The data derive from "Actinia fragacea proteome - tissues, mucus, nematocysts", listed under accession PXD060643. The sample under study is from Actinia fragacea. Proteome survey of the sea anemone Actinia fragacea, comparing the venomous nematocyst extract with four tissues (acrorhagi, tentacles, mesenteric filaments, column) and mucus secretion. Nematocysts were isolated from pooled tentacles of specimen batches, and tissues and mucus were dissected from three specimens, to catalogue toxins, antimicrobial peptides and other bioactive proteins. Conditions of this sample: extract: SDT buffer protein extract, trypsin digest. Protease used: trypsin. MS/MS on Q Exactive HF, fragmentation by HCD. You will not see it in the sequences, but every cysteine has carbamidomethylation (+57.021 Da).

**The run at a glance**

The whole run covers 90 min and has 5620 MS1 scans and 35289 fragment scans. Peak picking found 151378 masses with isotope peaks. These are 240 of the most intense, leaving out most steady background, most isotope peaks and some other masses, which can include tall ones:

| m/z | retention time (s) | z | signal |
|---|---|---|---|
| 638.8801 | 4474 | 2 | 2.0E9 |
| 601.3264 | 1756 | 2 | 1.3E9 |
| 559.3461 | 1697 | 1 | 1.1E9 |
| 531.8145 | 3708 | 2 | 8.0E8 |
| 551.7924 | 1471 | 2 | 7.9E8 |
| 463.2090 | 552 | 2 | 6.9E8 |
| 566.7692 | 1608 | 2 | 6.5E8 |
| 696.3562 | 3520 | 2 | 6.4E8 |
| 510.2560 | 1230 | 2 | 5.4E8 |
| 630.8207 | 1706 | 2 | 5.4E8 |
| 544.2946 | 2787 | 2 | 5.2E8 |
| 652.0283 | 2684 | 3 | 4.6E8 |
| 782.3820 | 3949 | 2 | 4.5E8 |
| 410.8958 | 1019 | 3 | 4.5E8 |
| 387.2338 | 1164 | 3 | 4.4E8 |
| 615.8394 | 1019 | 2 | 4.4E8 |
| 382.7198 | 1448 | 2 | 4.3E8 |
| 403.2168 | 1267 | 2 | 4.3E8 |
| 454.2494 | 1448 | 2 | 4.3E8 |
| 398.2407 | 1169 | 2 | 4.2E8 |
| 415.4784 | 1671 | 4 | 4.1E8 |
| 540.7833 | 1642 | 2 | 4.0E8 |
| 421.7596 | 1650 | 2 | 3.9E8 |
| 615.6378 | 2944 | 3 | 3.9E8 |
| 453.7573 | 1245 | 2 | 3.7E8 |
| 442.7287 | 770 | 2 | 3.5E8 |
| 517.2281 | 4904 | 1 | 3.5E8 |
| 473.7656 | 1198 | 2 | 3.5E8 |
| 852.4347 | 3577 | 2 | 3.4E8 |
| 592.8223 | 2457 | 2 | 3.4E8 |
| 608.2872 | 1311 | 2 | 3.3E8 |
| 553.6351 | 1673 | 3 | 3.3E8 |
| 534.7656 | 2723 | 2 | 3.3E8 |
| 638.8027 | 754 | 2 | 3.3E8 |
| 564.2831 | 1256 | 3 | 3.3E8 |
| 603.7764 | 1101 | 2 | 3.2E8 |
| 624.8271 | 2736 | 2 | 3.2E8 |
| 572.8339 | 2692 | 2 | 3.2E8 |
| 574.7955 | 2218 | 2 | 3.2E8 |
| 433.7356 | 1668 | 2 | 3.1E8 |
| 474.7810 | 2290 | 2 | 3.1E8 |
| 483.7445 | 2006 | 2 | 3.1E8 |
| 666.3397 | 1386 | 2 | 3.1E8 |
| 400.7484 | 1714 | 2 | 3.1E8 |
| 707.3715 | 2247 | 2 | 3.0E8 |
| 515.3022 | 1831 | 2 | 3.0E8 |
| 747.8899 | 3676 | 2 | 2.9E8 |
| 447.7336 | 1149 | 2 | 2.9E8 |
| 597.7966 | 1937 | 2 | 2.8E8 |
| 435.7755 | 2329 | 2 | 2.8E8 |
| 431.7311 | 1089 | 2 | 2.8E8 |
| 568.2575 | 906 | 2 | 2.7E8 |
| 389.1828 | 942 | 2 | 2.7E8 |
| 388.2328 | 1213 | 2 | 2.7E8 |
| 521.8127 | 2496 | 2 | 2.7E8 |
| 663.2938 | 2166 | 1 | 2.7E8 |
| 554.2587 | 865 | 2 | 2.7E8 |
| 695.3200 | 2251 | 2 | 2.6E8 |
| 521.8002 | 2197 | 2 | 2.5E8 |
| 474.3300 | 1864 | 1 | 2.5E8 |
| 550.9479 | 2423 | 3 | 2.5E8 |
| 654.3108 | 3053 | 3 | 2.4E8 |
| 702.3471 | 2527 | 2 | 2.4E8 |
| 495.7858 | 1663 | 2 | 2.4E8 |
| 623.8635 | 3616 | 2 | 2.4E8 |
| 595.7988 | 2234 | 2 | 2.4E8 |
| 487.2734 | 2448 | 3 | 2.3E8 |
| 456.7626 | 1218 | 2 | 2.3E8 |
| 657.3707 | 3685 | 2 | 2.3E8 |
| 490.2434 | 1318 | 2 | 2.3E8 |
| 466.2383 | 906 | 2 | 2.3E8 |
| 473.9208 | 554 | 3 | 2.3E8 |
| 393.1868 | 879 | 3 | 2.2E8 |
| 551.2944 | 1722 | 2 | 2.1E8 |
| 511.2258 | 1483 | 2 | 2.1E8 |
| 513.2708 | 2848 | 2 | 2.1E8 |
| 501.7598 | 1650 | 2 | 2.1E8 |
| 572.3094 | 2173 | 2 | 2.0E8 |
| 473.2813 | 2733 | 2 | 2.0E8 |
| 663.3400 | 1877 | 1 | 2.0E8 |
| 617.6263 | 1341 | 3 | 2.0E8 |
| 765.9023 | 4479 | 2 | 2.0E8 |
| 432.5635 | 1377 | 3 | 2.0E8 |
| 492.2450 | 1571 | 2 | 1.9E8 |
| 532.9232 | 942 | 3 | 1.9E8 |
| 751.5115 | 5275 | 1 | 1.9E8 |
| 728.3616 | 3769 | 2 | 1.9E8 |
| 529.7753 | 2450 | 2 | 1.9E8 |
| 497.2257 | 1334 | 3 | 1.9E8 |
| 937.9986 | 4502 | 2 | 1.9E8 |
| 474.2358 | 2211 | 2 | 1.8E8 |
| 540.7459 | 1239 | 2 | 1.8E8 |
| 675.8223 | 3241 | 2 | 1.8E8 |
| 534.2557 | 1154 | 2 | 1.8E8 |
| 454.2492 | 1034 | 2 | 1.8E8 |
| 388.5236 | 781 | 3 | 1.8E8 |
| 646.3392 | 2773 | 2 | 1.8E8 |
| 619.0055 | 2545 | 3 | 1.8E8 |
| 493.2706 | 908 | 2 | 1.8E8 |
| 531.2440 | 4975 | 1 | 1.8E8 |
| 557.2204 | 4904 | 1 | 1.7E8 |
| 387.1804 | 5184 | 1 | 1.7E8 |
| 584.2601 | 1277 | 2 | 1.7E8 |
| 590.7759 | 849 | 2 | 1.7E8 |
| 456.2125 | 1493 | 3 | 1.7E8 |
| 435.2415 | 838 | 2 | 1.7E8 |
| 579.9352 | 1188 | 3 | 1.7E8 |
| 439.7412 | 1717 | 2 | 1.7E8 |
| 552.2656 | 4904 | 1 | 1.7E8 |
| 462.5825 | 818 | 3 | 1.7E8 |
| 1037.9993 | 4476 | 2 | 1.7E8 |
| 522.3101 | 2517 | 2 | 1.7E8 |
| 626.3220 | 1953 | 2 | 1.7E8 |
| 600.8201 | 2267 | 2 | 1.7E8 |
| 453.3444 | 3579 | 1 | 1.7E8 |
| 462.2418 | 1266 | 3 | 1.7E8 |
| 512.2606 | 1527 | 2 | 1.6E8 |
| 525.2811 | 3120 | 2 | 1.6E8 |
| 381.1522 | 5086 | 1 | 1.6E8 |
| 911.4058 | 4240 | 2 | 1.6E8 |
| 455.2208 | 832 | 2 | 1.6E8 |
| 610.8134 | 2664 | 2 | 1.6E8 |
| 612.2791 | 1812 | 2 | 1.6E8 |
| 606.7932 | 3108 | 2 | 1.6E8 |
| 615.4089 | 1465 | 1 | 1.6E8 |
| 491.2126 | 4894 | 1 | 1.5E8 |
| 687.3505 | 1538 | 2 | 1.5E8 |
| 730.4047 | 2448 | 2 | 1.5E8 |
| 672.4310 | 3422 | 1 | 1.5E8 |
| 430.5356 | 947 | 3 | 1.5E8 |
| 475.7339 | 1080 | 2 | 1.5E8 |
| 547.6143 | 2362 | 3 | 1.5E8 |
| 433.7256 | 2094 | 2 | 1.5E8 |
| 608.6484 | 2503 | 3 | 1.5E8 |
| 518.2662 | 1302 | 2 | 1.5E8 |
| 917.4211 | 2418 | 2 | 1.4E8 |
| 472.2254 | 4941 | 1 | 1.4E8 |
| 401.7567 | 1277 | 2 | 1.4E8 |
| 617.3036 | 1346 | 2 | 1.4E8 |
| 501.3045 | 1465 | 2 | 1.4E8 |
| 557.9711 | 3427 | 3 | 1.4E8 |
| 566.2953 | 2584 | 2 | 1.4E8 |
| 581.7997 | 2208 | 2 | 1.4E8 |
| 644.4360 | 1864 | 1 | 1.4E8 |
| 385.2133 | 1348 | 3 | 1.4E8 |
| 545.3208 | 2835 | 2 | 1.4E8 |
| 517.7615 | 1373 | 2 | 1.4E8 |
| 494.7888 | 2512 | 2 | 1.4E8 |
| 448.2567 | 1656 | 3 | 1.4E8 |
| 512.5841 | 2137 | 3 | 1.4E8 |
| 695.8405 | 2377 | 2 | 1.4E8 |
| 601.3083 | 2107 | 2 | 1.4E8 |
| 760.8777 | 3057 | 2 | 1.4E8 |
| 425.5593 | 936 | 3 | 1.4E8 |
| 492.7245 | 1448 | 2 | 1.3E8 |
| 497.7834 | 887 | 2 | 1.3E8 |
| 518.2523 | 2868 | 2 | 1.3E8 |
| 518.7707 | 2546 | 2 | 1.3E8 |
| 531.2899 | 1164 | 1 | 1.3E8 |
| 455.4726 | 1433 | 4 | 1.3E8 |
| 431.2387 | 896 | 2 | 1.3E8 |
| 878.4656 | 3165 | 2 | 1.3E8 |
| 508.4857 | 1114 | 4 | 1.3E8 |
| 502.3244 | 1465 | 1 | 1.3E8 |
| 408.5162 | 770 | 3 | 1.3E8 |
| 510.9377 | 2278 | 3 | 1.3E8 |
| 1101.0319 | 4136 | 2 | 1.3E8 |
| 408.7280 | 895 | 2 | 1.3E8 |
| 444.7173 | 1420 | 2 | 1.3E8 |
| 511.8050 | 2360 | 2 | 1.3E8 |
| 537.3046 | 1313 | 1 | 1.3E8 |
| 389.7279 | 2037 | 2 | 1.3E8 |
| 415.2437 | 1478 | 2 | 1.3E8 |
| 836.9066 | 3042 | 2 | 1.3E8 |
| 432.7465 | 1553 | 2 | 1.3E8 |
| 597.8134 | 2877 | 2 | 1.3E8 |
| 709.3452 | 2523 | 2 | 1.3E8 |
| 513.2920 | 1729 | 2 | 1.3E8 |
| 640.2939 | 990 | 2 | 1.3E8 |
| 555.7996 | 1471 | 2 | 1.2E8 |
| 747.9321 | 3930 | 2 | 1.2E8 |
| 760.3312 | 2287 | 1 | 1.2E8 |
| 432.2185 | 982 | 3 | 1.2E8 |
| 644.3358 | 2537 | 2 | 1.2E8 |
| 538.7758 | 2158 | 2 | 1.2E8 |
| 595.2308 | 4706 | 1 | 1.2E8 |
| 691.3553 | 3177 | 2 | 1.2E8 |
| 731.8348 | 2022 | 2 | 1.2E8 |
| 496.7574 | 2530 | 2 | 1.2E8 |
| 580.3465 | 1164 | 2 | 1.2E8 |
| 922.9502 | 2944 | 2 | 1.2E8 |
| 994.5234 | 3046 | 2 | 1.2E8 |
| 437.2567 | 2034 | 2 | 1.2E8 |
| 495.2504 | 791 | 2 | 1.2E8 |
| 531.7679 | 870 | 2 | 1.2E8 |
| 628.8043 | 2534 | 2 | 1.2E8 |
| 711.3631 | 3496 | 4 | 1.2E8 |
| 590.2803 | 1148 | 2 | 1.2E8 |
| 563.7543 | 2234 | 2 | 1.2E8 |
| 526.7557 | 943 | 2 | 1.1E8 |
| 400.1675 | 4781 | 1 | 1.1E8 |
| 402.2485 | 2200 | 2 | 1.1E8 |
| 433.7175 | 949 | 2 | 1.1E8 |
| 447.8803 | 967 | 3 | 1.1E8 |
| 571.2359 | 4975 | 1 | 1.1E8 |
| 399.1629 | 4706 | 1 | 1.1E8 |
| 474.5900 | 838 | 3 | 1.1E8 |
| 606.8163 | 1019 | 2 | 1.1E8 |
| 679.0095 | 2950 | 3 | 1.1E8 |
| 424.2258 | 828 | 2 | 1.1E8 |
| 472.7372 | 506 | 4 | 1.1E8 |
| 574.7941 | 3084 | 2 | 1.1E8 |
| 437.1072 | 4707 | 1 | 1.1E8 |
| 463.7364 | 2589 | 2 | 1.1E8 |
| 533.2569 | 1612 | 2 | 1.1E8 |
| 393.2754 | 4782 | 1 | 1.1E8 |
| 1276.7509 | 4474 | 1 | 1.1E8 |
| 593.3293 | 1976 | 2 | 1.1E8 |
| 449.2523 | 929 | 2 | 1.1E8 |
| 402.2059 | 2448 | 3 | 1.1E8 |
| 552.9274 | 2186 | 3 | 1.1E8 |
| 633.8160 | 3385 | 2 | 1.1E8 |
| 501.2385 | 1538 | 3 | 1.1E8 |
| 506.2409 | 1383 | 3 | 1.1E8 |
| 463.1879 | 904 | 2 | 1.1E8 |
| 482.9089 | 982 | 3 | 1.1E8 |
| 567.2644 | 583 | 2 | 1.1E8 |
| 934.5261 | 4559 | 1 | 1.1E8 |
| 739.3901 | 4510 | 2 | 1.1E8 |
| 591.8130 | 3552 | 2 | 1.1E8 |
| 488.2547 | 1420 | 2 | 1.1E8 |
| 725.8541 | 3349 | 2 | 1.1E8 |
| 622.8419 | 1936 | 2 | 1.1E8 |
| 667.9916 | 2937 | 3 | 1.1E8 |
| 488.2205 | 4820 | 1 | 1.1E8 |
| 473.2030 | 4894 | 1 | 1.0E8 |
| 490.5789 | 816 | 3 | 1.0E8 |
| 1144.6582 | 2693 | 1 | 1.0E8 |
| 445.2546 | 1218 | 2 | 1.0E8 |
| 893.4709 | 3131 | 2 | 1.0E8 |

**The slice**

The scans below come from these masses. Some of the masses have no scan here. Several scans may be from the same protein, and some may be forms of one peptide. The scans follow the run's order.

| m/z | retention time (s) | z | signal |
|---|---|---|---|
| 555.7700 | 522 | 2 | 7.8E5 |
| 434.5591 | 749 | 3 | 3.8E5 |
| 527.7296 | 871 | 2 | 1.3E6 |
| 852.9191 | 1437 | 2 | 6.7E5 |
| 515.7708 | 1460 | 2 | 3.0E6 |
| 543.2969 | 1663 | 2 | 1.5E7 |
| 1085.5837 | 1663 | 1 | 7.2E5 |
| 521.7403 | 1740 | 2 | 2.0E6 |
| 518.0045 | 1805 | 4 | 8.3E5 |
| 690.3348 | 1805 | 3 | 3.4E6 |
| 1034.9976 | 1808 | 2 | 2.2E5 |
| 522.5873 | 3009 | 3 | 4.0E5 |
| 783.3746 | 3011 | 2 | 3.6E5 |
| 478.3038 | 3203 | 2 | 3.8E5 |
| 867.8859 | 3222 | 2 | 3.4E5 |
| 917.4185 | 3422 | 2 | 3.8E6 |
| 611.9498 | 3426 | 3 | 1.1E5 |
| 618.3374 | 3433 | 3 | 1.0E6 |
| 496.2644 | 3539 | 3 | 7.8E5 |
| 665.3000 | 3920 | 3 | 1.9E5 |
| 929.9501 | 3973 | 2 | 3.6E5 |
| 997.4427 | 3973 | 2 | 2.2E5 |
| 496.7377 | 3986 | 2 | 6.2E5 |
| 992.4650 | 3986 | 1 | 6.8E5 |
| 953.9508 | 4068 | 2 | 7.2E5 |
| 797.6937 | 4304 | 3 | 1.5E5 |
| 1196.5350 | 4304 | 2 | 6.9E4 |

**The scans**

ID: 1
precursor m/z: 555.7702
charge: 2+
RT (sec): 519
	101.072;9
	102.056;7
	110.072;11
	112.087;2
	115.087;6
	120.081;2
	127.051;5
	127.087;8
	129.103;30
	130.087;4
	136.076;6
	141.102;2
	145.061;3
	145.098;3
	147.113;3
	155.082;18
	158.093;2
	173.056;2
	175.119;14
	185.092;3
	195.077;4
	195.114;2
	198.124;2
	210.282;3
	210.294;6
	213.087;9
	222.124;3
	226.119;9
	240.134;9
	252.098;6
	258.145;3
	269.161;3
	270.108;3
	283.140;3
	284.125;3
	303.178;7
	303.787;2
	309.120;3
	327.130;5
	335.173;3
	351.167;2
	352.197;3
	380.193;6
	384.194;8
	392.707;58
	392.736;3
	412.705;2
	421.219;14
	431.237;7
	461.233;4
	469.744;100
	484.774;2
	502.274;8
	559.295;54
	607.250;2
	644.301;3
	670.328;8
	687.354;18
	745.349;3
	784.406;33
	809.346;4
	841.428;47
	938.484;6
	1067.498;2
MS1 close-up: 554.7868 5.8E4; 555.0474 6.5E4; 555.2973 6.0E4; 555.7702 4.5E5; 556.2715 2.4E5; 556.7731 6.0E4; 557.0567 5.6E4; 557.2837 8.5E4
Fragment ions:
y1 +R	175.119
y3 +GA	303.178
y4 +Q	431.237
y5 +A	502.274
y6 +G	559.295
y7 +Q	687.354
y8 +P	784.406
y8^2+	392.707
y9 +G	841.428
y9^2+	421.219
y10 +P	938.484
y10^2+	469.744
b2 +GD	173.056
b3 +P	270.108
b4 +G	327.130
y1-NH3	158.093
y7-NH3	670.328
y8-NH3^2+	384.194
y9-NH3^2+	412.705
y10-NH3^2+	461.233
b3-H2O	252.098
b4-H2O	309.120
a2	145.061
PG-CO internal	127.087
PG internal	155.082
DP-CO internal	185.092
PQ-CO internal	198.124
DP internal	213.087
PQ internal	226.119
GPQ internal	283.140
PGPQ internal	380.193
Q immonium	101.072
R-NH3 immonium	112.087
Sequence: GDPGPQGAQGAR
Certainty: secure, 99%
Source protein: Collagen alpha-1(I) chain-like (LOC116308258, A0A6P8J9T5, Actinia tenebrosa)

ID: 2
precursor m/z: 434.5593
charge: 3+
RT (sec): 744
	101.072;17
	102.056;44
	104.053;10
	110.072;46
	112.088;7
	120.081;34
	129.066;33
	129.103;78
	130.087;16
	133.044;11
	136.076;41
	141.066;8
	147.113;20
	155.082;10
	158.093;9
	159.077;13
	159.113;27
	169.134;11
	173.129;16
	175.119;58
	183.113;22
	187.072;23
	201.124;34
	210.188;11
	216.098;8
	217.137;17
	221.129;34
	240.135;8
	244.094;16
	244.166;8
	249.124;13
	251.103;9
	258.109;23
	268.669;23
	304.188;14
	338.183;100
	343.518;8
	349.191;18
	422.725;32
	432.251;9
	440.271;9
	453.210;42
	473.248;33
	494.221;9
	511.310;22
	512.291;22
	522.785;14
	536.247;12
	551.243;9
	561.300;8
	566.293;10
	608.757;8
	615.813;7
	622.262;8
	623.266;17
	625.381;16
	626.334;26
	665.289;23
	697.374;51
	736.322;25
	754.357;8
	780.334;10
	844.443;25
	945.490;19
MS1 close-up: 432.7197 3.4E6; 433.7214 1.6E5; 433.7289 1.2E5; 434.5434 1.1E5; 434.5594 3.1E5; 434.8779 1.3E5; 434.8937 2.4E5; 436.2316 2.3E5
Fragment ions:
y1 +R	175.119
y3 +HK	440.271
y4 +A	511.310
y5 +D	626.334
y6 +A	697.374
y6^2+	349.191
y7 +F	844.443
y7^2+	422.725
y8 +T	945.490
y8^2+	473.248
y9^2+ +V	522.785
y11^2+ +GE	615.813
b2 +AG	129.066
b3 +E	258.109
y1-NH3	158.093
a2	101.072
E immonium	102.056
H immonium	110.072
R-NH3 immonium	112.088
F immonium	120.081
Sequence: AGEVTFADAHKR
Certainty: secure, 99%
Source protein: Serine/arginine-rich splicing factor 5-like (LOC116291321, A0A6P8HF34, Actinia tenebrosa)

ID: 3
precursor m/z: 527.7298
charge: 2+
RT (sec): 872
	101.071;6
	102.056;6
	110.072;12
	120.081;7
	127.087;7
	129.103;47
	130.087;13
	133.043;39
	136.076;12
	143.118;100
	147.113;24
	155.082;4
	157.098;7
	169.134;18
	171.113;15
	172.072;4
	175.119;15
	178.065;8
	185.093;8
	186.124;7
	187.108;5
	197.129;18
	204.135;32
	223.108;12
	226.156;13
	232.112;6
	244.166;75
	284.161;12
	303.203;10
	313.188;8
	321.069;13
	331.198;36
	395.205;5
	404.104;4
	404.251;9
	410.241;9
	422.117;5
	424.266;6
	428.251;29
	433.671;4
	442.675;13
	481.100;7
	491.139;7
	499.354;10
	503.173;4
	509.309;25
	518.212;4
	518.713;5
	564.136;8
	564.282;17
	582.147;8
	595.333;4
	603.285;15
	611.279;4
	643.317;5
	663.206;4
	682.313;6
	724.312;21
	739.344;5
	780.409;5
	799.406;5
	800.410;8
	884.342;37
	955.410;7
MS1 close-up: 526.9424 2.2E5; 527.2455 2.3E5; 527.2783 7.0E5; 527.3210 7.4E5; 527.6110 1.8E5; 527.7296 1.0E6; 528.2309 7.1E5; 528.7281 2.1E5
Fragment ions:
y1 +K	147.113
y2 +G	204.135
y3 +V	303.203
y4 +T	404.251
y5 +C	564.282
y6 +C	724.312
y7 +C	884.342
y7^2+	442.675
b2 +GI	171.113
y1-H2O	129.103
y1-NH3	130.087
y2-H2O	186.124
y2-NH3	187.108
y7-H2O^2+	433.671
a2	143.118
CCT-H2O internal	404.104
CCT internal	422.117
CCC internal	481.100
CCCT internal	582.147
C(cam) immonium	133.043
Sequence: GICCCTVGK
Certainty: secure, 99%
Source protein: Fibrillin-2-like (LOC116300762, A0A6P8IFT4, Actinia tenebrosa)
Likely co-fragmented peptide: RGPIGNQGPVGANGER (3+), giving y1 175.119, b4 424.266, b6 595.333, y6 603.285, b8 780.409, y8 799.406

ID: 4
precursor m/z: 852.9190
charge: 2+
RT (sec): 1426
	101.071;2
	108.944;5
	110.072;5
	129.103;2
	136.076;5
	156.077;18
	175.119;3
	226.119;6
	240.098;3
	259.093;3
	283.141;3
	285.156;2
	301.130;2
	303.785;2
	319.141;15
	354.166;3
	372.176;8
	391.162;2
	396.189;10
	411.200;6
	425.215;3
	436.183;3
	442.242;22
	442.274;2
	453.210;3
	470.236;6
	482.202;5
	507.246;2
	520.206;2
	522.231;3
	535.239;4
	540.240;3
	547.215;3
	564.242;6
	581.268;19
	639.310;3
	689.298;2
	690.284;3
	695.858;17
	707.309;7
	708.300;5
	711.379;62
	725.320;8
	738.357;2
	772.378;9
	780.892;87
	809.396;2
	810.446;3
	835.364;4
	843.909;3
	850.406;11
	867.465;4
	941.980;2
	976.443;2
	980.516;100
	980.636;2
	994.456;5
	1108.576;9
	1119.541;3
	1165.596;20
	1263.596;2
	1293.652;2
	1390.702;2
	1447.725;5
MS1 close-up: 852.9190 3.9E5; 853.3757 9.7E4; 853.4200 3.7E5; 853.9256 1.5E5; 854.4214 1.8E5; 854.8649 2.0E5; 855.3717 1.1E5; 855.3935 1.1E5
Fragment ions:
y1 +R	175.119
y4 +P[Oxidation]GP	442.242
y7 +P[Oxidation]GV	711.379
y8 +V	810.446
y9 +G	867.465
y10 +P[Oxidation]	980.516
y11 +Q	1108.576
y12 +G	1165.596
y13 +Q	1293.652
y14 +P	1390.702
y14^2+	695.858
y15 +G	1447.725
y16^2+ +P[Oxidation]	780.892
b6	540.240
b8 +GQ	725.320
b11 +P[Oxidation]GV	994.456
b14 +P[Oxidation]GV	1263.596
y4-NH3	425.215
y16-NH3^2+	772.378
b3-H2O	240.098
b6-H2O	522.231
b8-H2O	707.309
b8-NH3	708.300
b11-H2O	976.443
prec-H2O^2+	843.909
PQ internal	226.119
GPQ internal	283.141
P[Oxidation]GPQ internal	396.189
PQGQ internal	411.200
P[Oxidation]GPQG internal	453.210
P[Oxidation]GPQGQ internal	581.268
Q immonium	101.071
Sequence: GSP[Oxidation]GPQGQP[Oxidation]GVP[Oxidation]GVP[Oxidation]GPR
Certainty: favoured, 70%
Also possible: anything else - outside chance, 30%
Source protein: Collagen alpha-1(I) chain-like (LOC116308258, A0A6P8J9T5, Actinia tenebrosa), if the peptide is right

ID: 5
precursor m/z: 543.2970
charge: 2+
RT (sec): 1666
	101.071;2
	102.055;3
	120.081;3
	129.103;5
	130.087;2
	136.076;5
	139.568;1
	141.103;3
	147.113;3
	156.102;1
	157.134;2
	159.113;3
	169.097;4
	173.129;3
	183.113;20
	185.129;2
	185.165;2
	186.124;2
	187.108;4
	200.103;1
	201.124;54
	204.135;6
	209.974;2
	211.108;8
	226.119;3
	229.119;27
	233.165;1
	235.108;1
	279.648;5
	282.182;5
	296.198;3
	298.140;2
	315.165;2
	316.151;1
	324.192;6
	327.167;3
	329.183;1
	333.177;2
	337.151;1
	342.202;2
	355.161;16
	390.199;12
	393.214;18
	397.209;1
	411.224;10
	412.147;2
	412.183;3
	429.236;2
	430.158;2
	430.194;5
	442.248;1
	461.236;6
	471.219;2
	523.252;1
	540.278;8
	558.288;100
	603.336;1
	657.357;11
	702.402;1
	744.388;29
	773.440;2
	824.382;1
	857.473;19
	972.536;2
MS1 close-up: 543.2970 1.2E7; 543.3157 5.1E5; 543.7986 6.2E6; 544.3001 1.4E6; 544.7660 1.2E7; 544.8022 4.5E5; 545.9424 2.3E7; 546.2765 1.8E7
Fragment ions:
y1 +K	147.113
y2 +G	204.135
y3 +Q[Deamidated]	333.177
y4 +G	390.199
y5 +A	461.236
y6 +P	558.288
y6^2+	279.648
y7 +V	657.357
y7^2+	329.183
y9 +VT	857.473
b2 +EV	229.119
b4 +VT	429.236
y1-H2O	129.103
y1-NH3	130.087
y2-H2O	186.124
y2-NH3	187.108
y3-H2O	315.165
y3-NH3	316.151
b2-H2O	211.108
b4-H2O	411.224
a1	102.055
a2	201.124
PA-CO internal	141.103
PA internal	169.097
PAG internal	226.119
PAGQ[Deamidated] internal	355.161
PAGQ[Deamidated]G internal	412.183
Sequence: EVVTVPAGQ[Deamidated]GK
Certainty: secure, 99%
Source protein: CD109 antigen-like (LOC116297833, A0A6P8I3B9, Actinia tenebrosa)

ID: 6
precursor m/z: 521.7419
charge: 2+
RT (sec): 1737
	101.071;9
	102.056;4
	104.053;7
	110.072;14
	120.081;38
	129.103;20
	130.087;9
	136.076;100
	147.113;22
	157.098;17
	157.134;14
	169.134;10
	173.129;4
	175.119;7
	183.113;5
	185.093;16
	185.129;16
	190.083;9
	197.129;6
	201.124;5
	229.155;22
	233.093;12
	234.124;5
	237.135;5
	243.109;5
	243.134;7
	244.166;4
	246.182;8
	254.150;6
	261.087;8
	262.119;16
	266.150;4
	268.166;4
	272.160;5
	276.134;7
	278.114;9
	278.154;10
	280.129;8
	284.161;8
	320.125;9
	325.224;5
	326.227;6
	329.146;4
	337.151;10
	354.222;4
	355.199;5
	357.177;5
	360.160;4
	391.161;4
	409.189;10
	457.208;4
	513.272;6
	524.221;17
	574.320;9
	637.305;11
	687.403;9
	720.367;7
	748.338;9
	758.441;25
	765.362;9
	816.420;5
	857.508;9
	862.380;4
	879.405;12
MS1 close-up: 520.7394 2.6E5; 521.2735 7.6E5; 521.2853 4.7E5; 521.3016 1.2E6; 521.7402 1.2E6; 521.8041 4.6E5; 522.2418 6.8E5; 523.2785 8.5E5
Fragment ions:
y1 +K	147.113
y2 +M	278.154
y4 +DM	524.221
y5 +L	637.305
y6 +Q	765.362
y7 +N	879.405
b2 +YN	278.114
y1-H2O	129.103
y1-NH3	130.087
y6-NH3	748.338
y7-NH3	862.380
b2-NH3	261.087
QLD internal	357.177
LDM internal	360.160
Q immonium	101.071
M immonium	104.053
Y immonium	136.076
Sequence: YNQLDMMK
Certainty: secure, 99%
Source protein: Protein SET-like (LOC116305525, A0A6P8IW64, Actinia tenebrosa)

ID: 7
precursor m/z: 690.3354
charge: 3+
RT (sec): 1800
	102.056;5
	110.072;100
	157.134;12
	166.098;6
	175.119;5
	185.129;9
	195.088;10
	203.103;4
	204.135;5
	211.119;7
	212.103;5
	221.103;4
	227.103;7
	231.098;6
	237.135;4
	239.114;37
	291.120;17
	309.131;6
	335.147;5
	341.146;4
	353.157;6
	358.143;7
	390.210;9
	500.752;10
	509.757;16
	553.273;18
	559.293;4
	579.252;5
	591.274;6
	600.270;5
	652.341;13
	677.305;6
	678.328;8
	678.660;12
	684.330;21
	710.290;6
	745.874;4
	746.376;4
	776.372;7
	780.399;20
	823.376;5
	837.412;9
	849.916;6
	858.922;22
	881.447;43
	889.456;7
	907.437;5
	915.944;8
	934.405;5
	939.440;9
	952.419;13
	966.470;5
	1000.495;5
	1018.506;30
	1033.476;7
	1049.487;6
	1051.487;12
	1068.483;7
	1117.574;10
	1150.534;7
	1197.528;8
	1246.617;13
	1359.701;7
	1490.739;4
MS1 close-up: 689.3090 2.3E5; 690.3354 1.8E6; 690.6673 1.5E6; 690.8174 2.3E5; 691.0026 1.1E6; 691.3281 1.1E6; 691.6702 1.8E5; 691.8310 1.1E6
Fragment ions:
y1 +R	175.119
y4 +GTG	390.210
y5 +Y	553.273
y6 +V	652.341
y7 +Q	780.399
y8 +T	881.447
y9 +H	1018.506
y9^2+	509.757
y10 +V	1117.574
y10^2+	559.293
y11 +E	1246.617
y12 +L	1359.701
y13 +M	1490.739
y13^2+	745.874
y15^2+ +PE	858.922
y16^2+ +N	915.944
y17^2+ +T	966.470
b2 +HT	239.114
b3 +N	353.157
b5 +PE	579.252
b6 +M	710.290
b7 +L	823.376
b8 +E	952.419
b9 +V	1051.487
y9-H2O	1000.495
y9-H2O^2+	500.752
y15-H2O^2+	849.916
y16-NH3^2+	907.437
b2-H2O	221.103
b3-H2O	335.147
b8-H2O	934.405
b9-H2O	1033.476
a2	211.119
prec-H2O^3+	684.330
NP internal	212.103
PE internal	227.103
VH internal	237.135
NPE internal	341.146
PEM internal	358.143
PEMLE internal	600.270
E immonium	102.056
H immonium	110.072
y13^2+ iso1	746.376
Sequence: HTNPEMLEVHTQVYGTGR
Certainty: secure, 99%
Source protein: Uncharacterized protein LOC116290232 (LOC116290232, A0A6P8H9G2, Actinia tenebrosa)

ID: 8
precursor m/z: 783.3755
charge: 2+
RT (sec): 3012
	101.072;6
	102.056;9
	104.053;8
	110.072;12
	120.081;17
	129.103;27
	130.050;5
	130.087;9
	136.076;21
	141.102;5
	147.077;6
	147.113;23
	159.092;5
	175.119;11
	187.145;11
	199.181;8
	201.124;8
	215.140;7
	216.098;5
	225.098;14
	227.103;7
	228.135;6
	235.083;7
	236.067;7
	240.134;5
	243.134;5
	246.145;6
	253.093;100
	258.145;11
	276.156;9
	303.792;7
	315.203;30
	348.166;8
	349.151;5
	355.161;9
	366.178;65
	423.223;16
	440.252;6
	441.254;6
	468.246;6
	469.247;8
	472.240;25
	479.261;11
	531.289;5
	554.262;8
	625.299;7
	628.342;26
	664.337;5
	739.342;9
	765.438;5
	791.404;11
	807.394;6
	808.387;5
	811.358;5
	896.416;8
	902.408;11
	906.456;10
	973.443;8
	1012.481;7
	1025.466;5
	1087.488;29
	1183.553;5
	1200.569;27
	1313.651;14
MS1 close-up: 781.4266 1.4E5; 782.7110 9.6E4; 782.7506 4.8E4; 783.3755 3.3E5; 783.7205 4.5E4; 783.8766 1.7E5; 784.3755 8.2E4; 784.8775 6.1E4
Fragment ions:
y1 +K	147.113
y2 +E	276.156
y3 +F	423.223
y4 +M	554.262
y5 +A	625.299
y6 +N	739.342
y7 +Y	902.408
y8 +A	973.443
y9 +N	1087.488
y10 +I	1200.569
y11 +L	1313.651
b2 +DH	253.093
b3 +L	366.178
b4 +I	479.261
b6 +NA	664.337
b9 +YNA	1012.481
y1-H2O	129.103
y1-NH3	130.087
y2-H2O	258.145
y10-NH3	1183.553
b2-H2O	235.083
b3-H2O	348.166
a2	225.098
IN internal	228.135
NAY internal	349.151
E immonium	102.056
M immonium	104.053
H immonium	110.072
F immonium	120.081
Y immonium	136.076
Sequence: DHLINAYNAMFEK
Certainty: secure, 99%
Source protein: peptidylprolyl isomerase (LOC116303842, A0A6P8ISL5, Actinia tenebrosa)

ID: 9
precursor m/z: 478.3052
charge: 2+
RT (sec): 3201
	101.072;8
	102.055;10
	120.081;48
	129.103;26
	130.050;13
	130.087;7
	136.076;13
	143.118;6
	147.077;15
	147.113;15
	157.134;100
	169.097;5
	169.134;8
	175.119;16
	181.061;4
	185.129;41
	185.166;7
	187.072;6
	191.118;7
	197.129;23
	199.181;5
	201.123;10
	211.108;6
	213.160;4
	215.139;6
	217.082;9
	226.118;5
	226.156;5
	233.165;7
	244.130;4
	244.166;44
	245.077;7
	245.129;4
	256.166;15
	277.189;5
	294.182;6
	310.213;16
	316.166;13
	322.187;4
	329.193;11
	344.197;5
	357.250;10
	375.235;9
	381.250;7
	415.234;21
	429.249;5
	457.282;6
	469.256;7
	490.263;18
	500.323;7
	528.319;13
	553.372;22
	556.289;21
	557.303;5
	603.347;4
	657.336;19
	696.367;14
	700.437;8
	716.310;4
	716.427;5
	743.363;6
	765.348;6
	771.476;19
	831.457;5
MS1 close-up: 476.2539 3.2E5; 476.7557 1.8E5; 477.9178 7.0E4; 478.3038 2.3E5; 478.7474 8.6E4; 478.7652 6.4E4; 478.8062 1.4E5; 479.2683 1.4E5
Fragment ions:
y1 +K	147.113
y2 +P	244.166
y3 +I	357.250
y5 +PV	553.372
y5^2+	277.189
y6 +F	700.437
y7 +A	771.476
b2 +AI	185.129
b3 +A	256.166
y1-H2O	129.103
y1-NH3	130.087
y2-H2O	226.156
a2	157.134
PV-CO internal	169.134
VI-CO internal	185.166
PV internal	197.129
VI internal	213.160
FP internal	245.129
PVI internal	310.213
AFP internal	316.166
FPV internal	344.197
AFPV internal	415.234
IAFP internal	429.249
FPVI internal	457.282
F immonium	120.081
Sequence: AIAFPVIPK
Certainty: secure, 98%
Source protein: CD109 antigen-like (LOC116297833, A0A6P8I3B9, Actinia tenebrosa)

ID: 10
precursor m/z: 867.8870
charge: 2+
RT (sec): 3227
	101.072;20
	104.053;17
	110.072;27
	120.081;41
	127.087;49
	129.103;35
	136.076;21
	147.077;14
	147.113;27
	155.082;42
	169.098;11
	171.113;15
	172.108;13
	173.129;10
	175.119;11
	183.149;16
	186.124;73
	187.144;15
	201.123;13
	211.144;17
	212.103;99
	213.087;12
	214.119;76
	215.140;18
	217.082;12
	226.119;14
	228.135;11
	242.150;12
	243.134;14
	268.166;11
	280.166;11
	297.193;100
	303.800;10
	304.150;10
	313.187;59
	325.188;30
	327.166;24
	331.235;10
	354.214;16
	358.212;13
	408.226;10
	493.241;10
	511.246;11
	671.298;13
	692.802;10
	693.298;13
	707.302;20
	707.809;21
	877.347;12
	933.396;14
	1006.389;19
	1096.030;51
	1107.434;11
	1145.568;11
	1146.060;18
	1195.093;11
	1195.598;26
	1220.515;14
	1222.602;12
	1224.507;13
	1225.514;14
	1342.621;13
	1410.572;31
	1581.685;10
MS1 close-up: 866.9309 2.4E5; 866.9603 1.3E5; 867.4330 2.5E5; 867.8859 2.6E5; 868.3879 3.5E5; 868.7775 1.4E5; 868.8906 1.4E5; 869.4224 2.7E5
Fragment ions:
y3 +LGD	304.150
y6 +HET	671.298
y8 +FD	933.396
y10 +YQ	1224.507
y12 +GE	1410.572
b2 +GP	155.082
b3 +G	212.103
b4 +L	325.188
b6 +GE	511.246
b6-H2O	493.241
b13-H2O^2+	707.302
a2	127.087
a4	297.193
GLG internal	228.135
PGL internal	268.166
Q immonium	101.072
H immonium	110.072
F immonium	120.081
Y immonium	136.076
b13-H2O^2+ iso1	707.809
y10 iso1	1225.514
Sequence: GPGLGEYQFDHETLGD
Certainty: favoured, 75%
Also possible: anything else - outside chance, 25%
Source protein: a variant or close relative of Ferritin (LOC116295310, A0A6P8I236, Actinia tenebrosa), if the peptide is right

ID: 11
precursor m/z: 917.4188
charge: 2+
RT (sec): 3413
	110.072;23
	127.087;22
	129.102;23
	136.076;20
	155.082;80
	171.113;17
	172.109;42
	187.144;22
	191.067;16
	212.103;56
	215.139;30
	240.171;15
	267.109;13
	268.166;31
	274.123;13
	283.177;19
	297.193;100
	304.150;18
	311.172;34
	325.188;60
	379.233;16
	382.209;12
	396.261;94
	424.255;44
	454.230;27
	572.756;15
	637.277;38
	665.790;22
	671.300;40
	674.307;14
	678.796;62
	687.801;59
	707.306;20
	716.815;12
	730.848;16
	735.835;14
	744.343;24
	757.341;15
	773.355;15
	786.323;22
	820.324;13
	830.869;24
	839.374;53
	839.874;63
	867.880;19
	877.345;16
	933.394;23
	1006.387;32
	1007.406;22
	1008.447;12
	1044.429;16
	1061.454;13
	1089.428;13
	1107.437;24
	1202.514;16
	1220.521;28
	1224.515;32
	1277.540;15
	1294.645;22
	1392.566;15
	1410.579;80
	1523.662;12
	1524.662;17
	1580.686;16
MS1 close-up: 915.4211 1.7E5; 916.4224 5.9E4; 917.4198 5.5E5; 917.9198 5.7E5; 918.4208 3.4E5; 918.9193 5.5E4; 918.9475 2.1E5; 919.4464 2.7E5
Fragment ions:
y2 +GD	191.067
y3 +L	304.150
y6 +HET	671.300
y7 +D	786.323
y8 +F	933.394
y9 +Q	1061.454
y10 +Y	1224.515
y12 +GE	1410.579
y13 +L	1523.662
y14 +G	1580.686
y15^2+ +P	839.374
y16^2+ +G	867.880
b4	311.172
b5 +L	424.255
y9-NH3	1044.429
y12-H2O	1392.566
b14-NH3^2+	757.341
a2	129.102
a4	283.177
a5	396.261
GPG internal	212.103
PGL internal	268.166
GPGL internal	325.188
PGLGE internal	454.230
H immonium	110.072
Y immonium	136.076
y15^2+ iso1	839.874
y13 iso1	1524.662
Sequence: VGPGLGEYQFDHETLGD
Certainty: secure, 99%
Source protein: a variant or close relative of Ferritin (LOC116295310, A0A6P8I236, Actinia tenebrosa)

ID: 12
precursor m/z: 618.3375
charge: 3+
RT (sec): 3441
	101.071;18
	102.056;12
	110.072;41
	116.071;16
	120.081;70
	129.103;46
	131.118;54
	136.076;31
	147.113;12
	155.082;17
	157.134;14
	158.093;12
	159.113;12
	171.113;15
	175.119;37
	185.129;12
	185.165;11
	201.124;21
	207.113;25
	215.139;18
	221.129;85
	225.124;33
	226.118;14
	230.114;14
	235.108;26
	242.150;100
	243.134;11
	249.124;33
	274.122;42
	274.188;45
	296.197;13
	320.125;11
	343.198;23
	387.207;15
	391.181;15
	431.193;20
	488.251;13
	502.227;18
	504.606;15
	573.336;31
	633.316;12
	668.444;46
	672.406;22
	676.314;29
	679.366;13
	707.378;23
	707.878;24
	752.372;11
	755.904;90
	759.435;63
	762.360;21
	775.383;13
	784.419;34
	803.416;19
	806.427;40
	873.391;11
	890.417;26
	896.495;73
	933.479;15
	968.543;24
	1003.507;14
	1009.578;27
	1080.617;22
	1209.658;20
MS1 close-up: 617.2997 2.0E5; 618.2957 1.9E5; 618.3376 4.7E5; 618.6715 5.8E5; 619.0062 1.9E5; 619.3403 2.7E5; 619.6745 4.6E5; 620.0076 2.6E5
Fragment ions: nothing assigned
Sequence: no peptide assigned

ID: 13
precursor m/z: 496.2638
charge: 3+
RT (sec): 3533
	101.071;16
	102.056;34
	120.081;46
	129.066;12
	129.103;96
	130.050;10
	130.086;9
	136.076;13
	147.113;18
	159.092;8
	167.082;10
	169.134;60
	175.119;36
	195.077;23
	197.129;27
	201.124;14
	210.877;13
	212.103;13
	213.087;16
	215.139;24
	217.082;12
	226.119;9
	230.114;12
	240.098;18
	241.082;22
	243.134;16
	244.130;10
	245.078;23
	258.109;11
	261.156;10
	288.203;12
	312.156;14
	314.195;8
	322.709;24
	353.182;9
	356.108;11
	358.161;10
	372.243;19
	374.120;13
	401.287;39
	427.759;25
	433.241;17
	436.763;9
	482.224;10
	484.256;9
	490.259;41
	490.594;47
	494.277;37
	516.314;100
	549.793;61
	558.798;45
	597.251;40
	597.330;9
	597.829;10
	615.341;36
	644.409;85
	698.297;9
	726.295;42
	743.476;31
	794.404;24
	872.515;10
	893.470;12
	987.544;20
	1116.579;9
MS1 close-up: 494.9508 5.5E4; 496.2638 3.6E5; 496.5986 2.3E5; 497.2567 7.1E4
Fragment ions: nothing assigned
Sequence: no reliable match

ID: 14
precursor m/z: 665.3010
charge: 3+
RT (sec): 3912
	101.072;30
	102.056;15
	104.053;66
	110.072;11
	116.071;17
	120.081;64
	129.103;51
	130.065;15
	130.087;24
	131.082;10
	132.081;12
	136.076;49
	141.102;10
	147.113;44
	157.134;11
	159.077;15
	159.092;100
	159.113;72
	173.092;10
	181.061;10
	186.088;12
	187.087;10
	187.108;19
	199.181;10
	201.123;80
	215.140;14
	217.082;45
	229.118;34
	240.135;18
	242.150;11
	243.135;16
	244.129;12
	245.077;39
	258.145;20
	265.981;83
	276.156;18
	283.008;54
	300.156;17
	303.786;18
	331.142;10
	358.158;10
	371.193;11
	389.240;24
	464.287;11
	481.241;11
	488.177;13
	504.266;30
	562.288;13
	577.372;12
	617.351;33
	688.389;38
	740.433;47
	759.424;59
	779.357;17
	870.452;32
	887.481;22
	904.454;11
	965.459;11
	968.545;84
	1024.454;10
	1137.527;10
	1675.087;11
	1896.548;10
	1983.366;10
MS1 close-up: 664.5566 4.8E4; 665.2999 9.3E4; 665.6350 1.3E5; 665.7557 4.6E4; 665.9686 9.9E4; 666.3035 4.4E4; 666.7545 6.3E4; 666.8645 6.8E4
Fragment ions:
y1 +K	147.113
y2 +E	276.156
y3 +L	389.240
y4 +D	504.266
y5 +L	617.351
y6 +A	688.389
y7 +A	759.424
y8 +Q	887.481
b2 +DE	245.077
b4 +WG	488.177
y1-H2O	129.103
y1-NH3	130.087
y2-H2O	258.145
y8-NH3	870.452
a2	217.082
ALD internal	300.156
MQA internal	331.142
DLE internal	358.158
AALD internal	371.193
Q immonium	101.072
E immonium	102.056
M immonium	104.053
W immonium	159.092
Sequence: DEWGTGQDSMQAALDLEK
Certainty: secure, 99%
Source protein: Ferritin (LOC116295310, A0A6P8I236, Actinia tenebrosa)

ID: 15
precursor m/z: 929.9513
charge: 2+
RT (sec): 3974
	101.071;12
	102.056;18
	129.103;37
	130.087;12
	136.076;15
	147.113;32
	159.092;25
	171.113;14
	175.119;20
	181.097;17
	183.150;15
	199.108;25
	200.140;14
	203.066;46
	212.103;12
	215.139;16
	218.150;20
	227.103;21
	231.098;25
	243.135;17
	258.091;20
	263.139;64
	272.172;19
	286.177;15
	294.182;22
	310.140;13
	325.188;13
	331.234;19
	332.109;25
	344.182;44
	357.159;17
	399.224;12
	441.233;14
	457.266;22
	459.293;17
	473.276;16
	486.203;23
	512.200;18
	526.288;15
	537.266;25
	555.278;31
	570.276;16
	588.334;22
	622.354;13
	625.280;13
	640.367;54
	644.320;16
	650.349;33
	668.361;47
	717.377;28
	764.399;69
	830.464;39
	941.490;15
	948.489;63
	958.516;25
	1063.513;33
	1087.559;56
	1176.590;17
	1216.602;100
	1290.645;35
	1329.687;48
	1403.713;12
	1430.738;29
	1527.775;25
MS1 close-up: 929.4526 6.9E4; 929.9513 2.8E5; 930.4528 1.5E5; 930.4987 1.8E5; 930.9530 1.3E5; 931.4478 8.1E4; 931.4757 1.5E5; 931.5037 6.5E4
Fragment ions:
y1 +K	147.113
y2 +A	218.150
y3 +L	331.234
y4 +Q	459.293
y5 +E	588.334
y6 +E	717.377
y7 +L	830.464
y8 +Q	958.516
y9 +E	1087.559
y10 +E	1216.602
y11 +L	1329.687
y12 +T	1430.738
y13 +P	1527.775
y13^2+	764.399
b2 +SD	203.066
b3 +E	332.109
y1-H2O	129.103
y1-NH3	130.087
y2-H2O	200.140
y8-NH3	941.490
b5-H2O	512.200
b6-H2O	625.280
TLE internal	344.182
EPTL internal	441.233
PTLEE internal	570.276
Q immonium	101.071
E immonium	102.056
Sequence: SDEPTLEEQLEEQLAK
Certainty: secure, 99%
Source protein: peptidylprolyl isomerase (LOC116303842, A0A6P8ISL5, Actinia tenebrosa)

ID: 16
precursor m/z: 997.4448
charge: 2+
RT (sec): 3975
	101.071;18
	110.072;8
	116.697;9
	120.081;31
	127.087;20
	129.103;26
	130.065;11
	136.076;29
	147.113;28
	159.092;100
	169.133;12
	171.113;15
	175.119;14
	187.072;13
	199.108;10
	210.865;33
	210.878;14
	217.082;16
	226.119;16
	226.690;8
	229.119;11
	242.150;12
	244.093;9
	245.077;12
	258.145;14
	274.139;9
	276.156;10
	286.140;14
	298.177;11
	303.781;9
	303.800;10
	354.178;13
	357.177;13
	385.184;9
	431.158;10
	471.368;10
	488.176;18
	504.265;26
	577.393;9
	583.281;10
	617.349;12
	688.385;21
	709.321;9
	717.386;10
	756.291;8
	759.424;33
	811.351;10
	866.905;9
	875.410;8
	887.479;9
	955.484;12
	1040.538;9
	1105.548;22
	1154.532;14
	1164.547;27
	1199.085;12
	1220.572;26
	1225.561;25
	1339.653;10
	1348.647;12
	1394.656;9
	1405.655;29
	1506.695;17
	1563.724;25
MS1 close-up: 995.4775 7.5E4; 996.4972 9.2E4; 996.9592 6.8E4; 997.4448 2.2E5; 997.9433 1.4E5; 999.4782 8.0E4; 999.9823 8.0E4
The same neutral mass as scan 14, in a different charge state. Shared peaks include scan 14's b4, y1, y2, y4, y5, y6, y7 and y8.
Fragment ions:
y1 +K	147.113
y2 +E	276.156
y4 +DL	504.265
y5 +L	617.349
y6 +A	688.385
y7 +A	759.424
y8 +Q	887.479
y10 +SM	1105.548
y11 +D	1220.572
y12 +Q	1348.647
y13 +G	1405.655
y14 +T	1506.695
y15 +G	1563.724
y16^2+ +W	875.410
b2 +DE	245.077
b3 +W	431.158
b4 +G	488.176
y1-H2O	129.103
y2-H2O	258.145
y16-NH3^2+	866.905
b7-H2O	756.291
a2	217.082
LD internal	229.119
QD internal	244.093
Q immonium	101.071
W immonium	159.092
Sequence: DEWGTGQDSMQAALDLEK
Certainty: secure, 99%
Source protein: Ferritin (LOC116295310, A0A6P8I236, Actinia tenebrosa)

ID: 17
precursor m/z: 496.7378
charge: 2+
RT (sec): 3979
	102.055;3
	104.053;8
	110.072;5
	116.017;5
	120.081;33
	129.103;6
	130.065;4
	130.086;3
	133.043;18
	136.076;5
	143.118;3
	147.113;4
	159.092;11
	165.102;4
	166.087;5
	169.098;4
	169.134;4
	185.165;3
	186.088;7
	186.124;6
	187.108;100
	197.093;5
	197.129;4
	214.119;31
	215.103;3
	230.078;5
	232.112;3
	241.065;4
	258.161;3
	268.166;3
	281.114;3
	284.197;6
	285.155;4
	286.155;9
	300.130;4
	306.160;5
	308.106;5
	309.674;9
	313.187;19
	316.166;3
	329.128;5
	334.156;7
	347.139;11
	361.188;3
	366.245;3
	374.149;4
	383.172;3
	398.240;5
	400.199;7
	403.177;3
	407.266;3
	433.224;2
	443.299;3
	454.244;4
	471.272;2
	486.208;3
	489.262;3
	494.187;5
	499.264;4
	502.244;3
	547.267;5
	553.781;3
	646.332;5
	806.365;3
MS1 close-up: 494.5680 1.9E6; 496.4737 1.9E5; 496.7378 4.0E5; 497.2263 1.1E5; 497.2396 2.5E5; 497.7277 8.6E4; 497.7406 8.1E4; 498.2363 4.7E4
Fragment ions:
y2 +PA	187.108
y3 +C	347.139
b2 +VN	214.119
b3 +V	313.187
b4 +W	499.264
b5 +F	646.332
b6 +C	806.365
y2-H2O	169.098
y3-H2O	329.128
b2-NH3	197.093
a2	186.124
a4	471.272
VW-CO internal	258.161
VW internal	286.155
WF-CO internal	306.160
FC internal	308.106
WF internal	334.156
NVW internal	400.199
VWF internal	433.224
WFC internal	494.187
NVWF internal	547.267
F immonium	120.081
C(cam) immonium	133.043
W immonium	159.092
Sequence: VNVWFCPA
Certainty: probable, 95%
Source protein: Uncharacterized protein LOC116290232 (LOC116290232, A0A6P8H9G2, Actinia tenebrosa)

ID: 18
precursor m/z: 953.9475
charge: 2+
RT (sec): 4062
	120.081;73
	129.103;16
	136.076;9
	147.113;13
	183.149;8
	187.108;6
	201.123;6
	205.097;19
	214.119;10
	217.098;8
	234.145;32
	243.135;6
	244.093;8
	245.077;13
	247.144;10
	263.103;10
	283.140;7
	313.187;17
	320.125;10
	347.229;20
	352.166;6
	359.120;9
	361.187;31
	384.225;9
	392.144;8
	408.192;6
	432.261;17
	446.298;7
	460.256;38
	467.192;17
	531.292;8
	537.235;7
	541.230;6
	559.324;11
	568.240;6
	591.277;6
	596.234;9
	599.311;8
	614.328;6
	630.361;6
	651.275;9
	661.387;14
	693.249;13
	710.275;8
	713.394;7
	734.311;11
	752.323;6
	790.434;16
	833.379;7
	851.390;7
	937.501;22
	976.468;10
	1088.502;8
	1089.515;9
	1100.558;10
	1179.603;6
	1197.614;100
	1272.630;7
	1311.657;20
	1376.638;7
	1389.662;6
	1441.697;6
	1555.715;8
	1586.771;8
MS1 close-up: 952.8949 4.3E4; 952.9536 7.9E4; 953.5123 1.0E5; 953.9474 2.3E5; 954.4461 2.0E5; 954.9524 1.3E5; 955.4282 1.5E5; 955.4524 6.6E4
Fragment ions:
y1 +K	147.113
y2 +S	234.145
y3 +I	347.229
y4 +V	446.298
y6 +NT	661.387
y7 +E	790.434
y8 +F	937.501
y9 +Y	1100.558
y10 +P	1197.614
y10^2+	599.311
y11 +N	1311.657
y13 +DE	1555.715
b2 +FG	205.097
b3 +F	352.166
b4 +D	467.192
b5 +E	596.234
b6 +N	710.275
y1-H2O	129.103
y10-H2O	1179.603
b6-NH3	693.249
a5	568.240
TV internal	201.123
EN internal	244.093
DE internal	245.077
FD internal	263.103
GFD internal	320.125
DEN internal	359.120
FDE internal	392.144
PYF internal	408.192
PYFE internal	537.235
PYFEN internal	651.275
PYFENT internal	752.323
F immonium	120.081
Y immonium	136.076
Sequence: FGFDENPYFENTVISK
Certainty: secure, 99%
Source protein: Protein SET-like (LOC116305525, A0A6P8IW64, Actinia tenebrosa)

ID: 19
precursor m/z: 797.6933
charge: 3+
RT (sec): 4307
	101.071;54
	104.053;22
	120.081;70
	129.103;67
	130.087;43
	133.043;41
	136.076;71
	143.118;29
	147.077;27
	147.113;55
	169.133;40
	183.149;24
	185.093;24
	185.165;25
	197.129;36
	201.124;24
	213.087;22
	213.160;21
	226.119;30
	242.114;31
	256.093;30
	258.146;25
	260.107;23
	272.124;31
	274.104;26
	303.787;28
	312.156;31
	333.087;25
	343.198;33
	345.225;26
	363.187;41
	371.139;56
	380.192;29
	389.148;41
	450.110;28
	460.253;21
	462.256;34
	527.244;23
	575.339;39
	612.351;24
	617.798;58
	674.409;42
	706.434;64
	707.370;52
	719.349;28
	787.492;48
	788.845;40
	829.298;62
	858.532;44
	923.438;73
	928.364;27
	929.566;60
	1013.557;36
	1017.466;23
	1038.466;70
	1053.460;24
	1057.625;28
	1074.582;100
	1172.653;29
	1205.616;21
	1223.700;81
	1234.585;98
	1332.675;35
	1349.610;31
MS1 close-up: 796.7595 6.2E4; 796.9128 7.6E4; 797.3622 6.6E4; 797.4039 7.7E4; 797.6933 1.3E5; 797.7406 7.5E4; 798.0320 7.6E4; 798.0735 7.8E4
Fragment ions:
y3 +LGR	345.225
y4 +D	460.253
y6 +CV	719.349
y8 +GF	923.438
y9 +D	1038.466
y11 +PV	1234.585
y11^2+	617.798
y12 +D	1349.610
b3 +CEC	450.110
b7	829.298
b8 +V	928.364
a1	133.043
VDG internal	272.124
DPV internal	312.156
PPGQ internal	380.192
Q immonium	101.071
F immonium	120.081
Sequence: CECPPGQVLDPVDGFCVDLGR at M+1
Certainty: secure, 99%
Source protein: Fibrillin-2-like (LOC116300762, A0A6P8IFT4, Actinia tenebrosa)

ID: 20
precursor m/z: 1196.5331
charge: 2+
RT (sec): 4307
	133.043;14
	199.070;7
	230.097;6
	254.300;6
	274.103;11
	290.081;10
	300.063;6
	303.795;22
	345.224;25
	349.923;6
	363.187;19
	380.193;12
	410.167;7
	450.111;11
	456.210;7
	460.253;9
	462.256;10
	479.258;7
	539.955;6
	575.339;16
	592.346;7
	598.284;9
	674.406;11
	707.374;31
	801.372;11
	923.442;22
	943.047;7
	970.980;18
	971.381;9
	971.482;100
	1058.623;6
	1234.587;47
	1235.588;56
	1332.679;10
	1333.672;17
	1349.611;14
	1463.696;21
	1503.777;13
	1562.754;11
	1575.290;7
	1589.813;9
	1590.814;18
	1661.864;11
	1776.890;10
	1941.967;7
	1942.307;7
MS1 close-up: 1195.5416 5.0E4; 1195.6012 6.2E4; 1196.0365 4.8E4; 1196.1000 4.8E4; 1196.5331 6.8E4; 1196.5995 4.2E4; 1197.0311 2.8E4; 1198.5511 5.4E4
Fragment ions:
y3 +LGR	345.224
y4 +D	460.253
y8	923.442
y11 +PVD	1234.587
y12 +D	1349.611
y18^2+	970.980
b2 +CE	290.081
b3 +C	450.111
a1	133.043
PPGQ internal	380.193
PPGQV internal	479.258
PPGQVL internal	592.346
y18^2+ iso1	971.482
y11 iso1	1235.588
Sequence: CECPPGQVLDPVDGFCVDLGR at M+2
Certainty: favoured, 70%
Also possible: CECPPGQ[Deamidated]VLDPVDGFCVDLGR at M+1 - outside chance, 20%
Source protein: Fibrillin-2-like (LOC116300762, A0A6P8IFT4, Actinia tenebrosa)

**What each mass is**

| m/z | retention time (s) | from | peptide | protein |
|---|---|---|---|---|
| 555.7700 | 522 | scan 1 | GDPGPQGAQGAR | Collagen alpha-1(I) chain-like (A0A6P8J9T5) |
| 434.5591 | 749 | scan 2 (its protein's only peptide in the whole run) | AGEVTFADAHKR | Serine/arginine-rich splicing factor 5-like (A0A6P8HF34) (rests on one peptide) |
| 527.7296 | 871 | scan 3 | GICCCTVGK | Fibrillin-2-like (A0A6P8IFT4) |
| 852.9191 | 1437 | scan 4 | GSP[Oxidation]GPQGQP[Oxidation]GVP[Oxidation]GVP[Oxidation]GPR (uncertain) | Collagen alpha-1(I) chain-like (A0A6P8J9T5), if the peptide is right |
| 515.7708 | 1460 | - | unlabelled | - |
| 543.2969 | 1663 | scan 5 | EVVTVPAGQ[Deamidated]GK | CD109 antigen-like (A0A6P8I3B9) |
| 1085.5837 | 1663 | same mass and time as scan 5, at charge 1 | EVVTVPAGQ[Deamidated]GK | CD109 antigen-like (A0A6P8I3B9) |
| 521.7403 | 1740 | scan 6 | YNQLDMMK | Protein SET-like (A0A6P8IW64) |
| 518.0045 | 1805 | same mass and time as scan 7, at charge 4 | HTNPEMLEVHTQVYGTGR | Uncharacterized protein LOC116290232 (A0A6P8H9G2) |
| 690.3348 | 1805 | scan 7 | HTNPEMLEVHTQVYGTGR | Uncharacterized protein LOC116290232 (A0A6P8H9G2) |
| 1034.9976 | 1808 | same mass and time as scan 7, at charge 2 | HTNPEMLEVHTQVYGTGR | Uncharacterized protein LOC116290232 (A0A6P8H9G2) |
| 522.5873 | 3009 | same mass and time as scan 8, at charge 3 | DHLINAYNAMFEK | peptidylprolyl isomerase (A0A6P8ISL5) |
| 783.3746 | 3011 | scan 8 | DHLINAYNAMFEK | peptidylprolyl isomerase (A0A6P8ISL5) |
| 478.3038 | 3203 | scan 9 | AIAFPVIPK | CD109 antigen-like (A0A6P8I3B9) |
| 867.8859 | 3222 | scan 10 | GPGLGEYQFDHETLGD (uncertain) | a variant or close relative of Ferritin (A0A6P8I236), if the peptide is right |
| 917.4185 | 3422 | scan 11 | VGPGLGEYQFDHETLGD | a variant or close relative of Ferritin (A0A6P8I236) |
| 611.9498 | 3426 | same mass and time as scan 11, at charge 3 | VGPGLGEYQFDHETLGD | a variant or close relative of Ferritin (A0A6P8I236) |
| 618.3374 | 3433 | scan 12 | unlabelled | - |
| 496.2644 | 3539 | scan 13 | unlabelled | - |
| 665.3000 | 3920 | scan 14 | DEWGTGQDSMQAALDLEK | Ferritin (A0A6P8I236) |
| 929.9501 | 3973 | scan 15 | SDEPTLEEQLEEQLAK | peptidylprolyl isomerase (A0A6P8ISL5) |
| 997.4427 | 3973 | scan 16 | DEWGTGQDSMQAALDLEK | Ferritin (A0A6P8I236) |
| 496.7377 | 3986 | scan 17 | VNVWFCPA | Uncharacterized protein LOC116290232 (A0A6P8H9G2) |
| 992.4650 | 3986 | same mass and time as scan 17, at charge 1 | VNVWFCPA | Uncharacterized protein LOC116290232 (A0A6P8H9G2) |
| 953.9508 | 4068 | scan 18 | FGFDENPYFENTVISK | Protein SET-like (A0A6P8IW64) |
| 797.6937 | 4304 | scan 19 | CECPPGQVLDPVDGFCVDLGR at M+1 | Fibrillin-2-like (A0A6P8IFT4) |
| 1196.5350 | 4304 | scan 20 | CECPPGQVLDPVDGFCVDLGR at M+2 (uncertain) | Fibrillin-2-like (A0A6P8IFT4) |

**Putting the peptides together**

- Scans 3, 19 and 20: 2 peptides of Fibrillin-2-like (LOC116300762, A0A6P8IFT4, Actinia tenebrosa). These scans cover residues 1533-1541 and 1646-1666 of its 2993 residues.
- Scans 5 and 9: 2 peptides of CD109 antigen-like (LOC116297833, A0A6P8I3B9, Actinia tenebrosa). These scans cover residues 832-851 of its 1483 residues.
- Scans 6 and 18: 2 peptides of Protein SET-like (LOC116305525, A0A6P8IW64, Actinia tenebrosa). These scans cover residues 124-139 and 168-175 of its 358 residues.
- Scans 7 and 17: 2 peptides of Uncharacterized protein LOC116290232 (LOC116290232, A0A6P8H9G2, Actinia tenebrosa). These scans cover residues 142-149 and 159-176 of its 236 residues.
- Scans 8 and 15: 2 peptides of peptidylprolyl isomerase (LOC116303842, A0A6P8ISL5, Actinia tenebrosa). These scans cover residues 57-69 and 75-90 of its 235 residues.
- Scans 11, 14 and 16: 2 peptides of Ferritin (LOC116295310, A0A6P8I236, Actinia tenebrosa) or of its close relatives. Scan 10 may belong here too.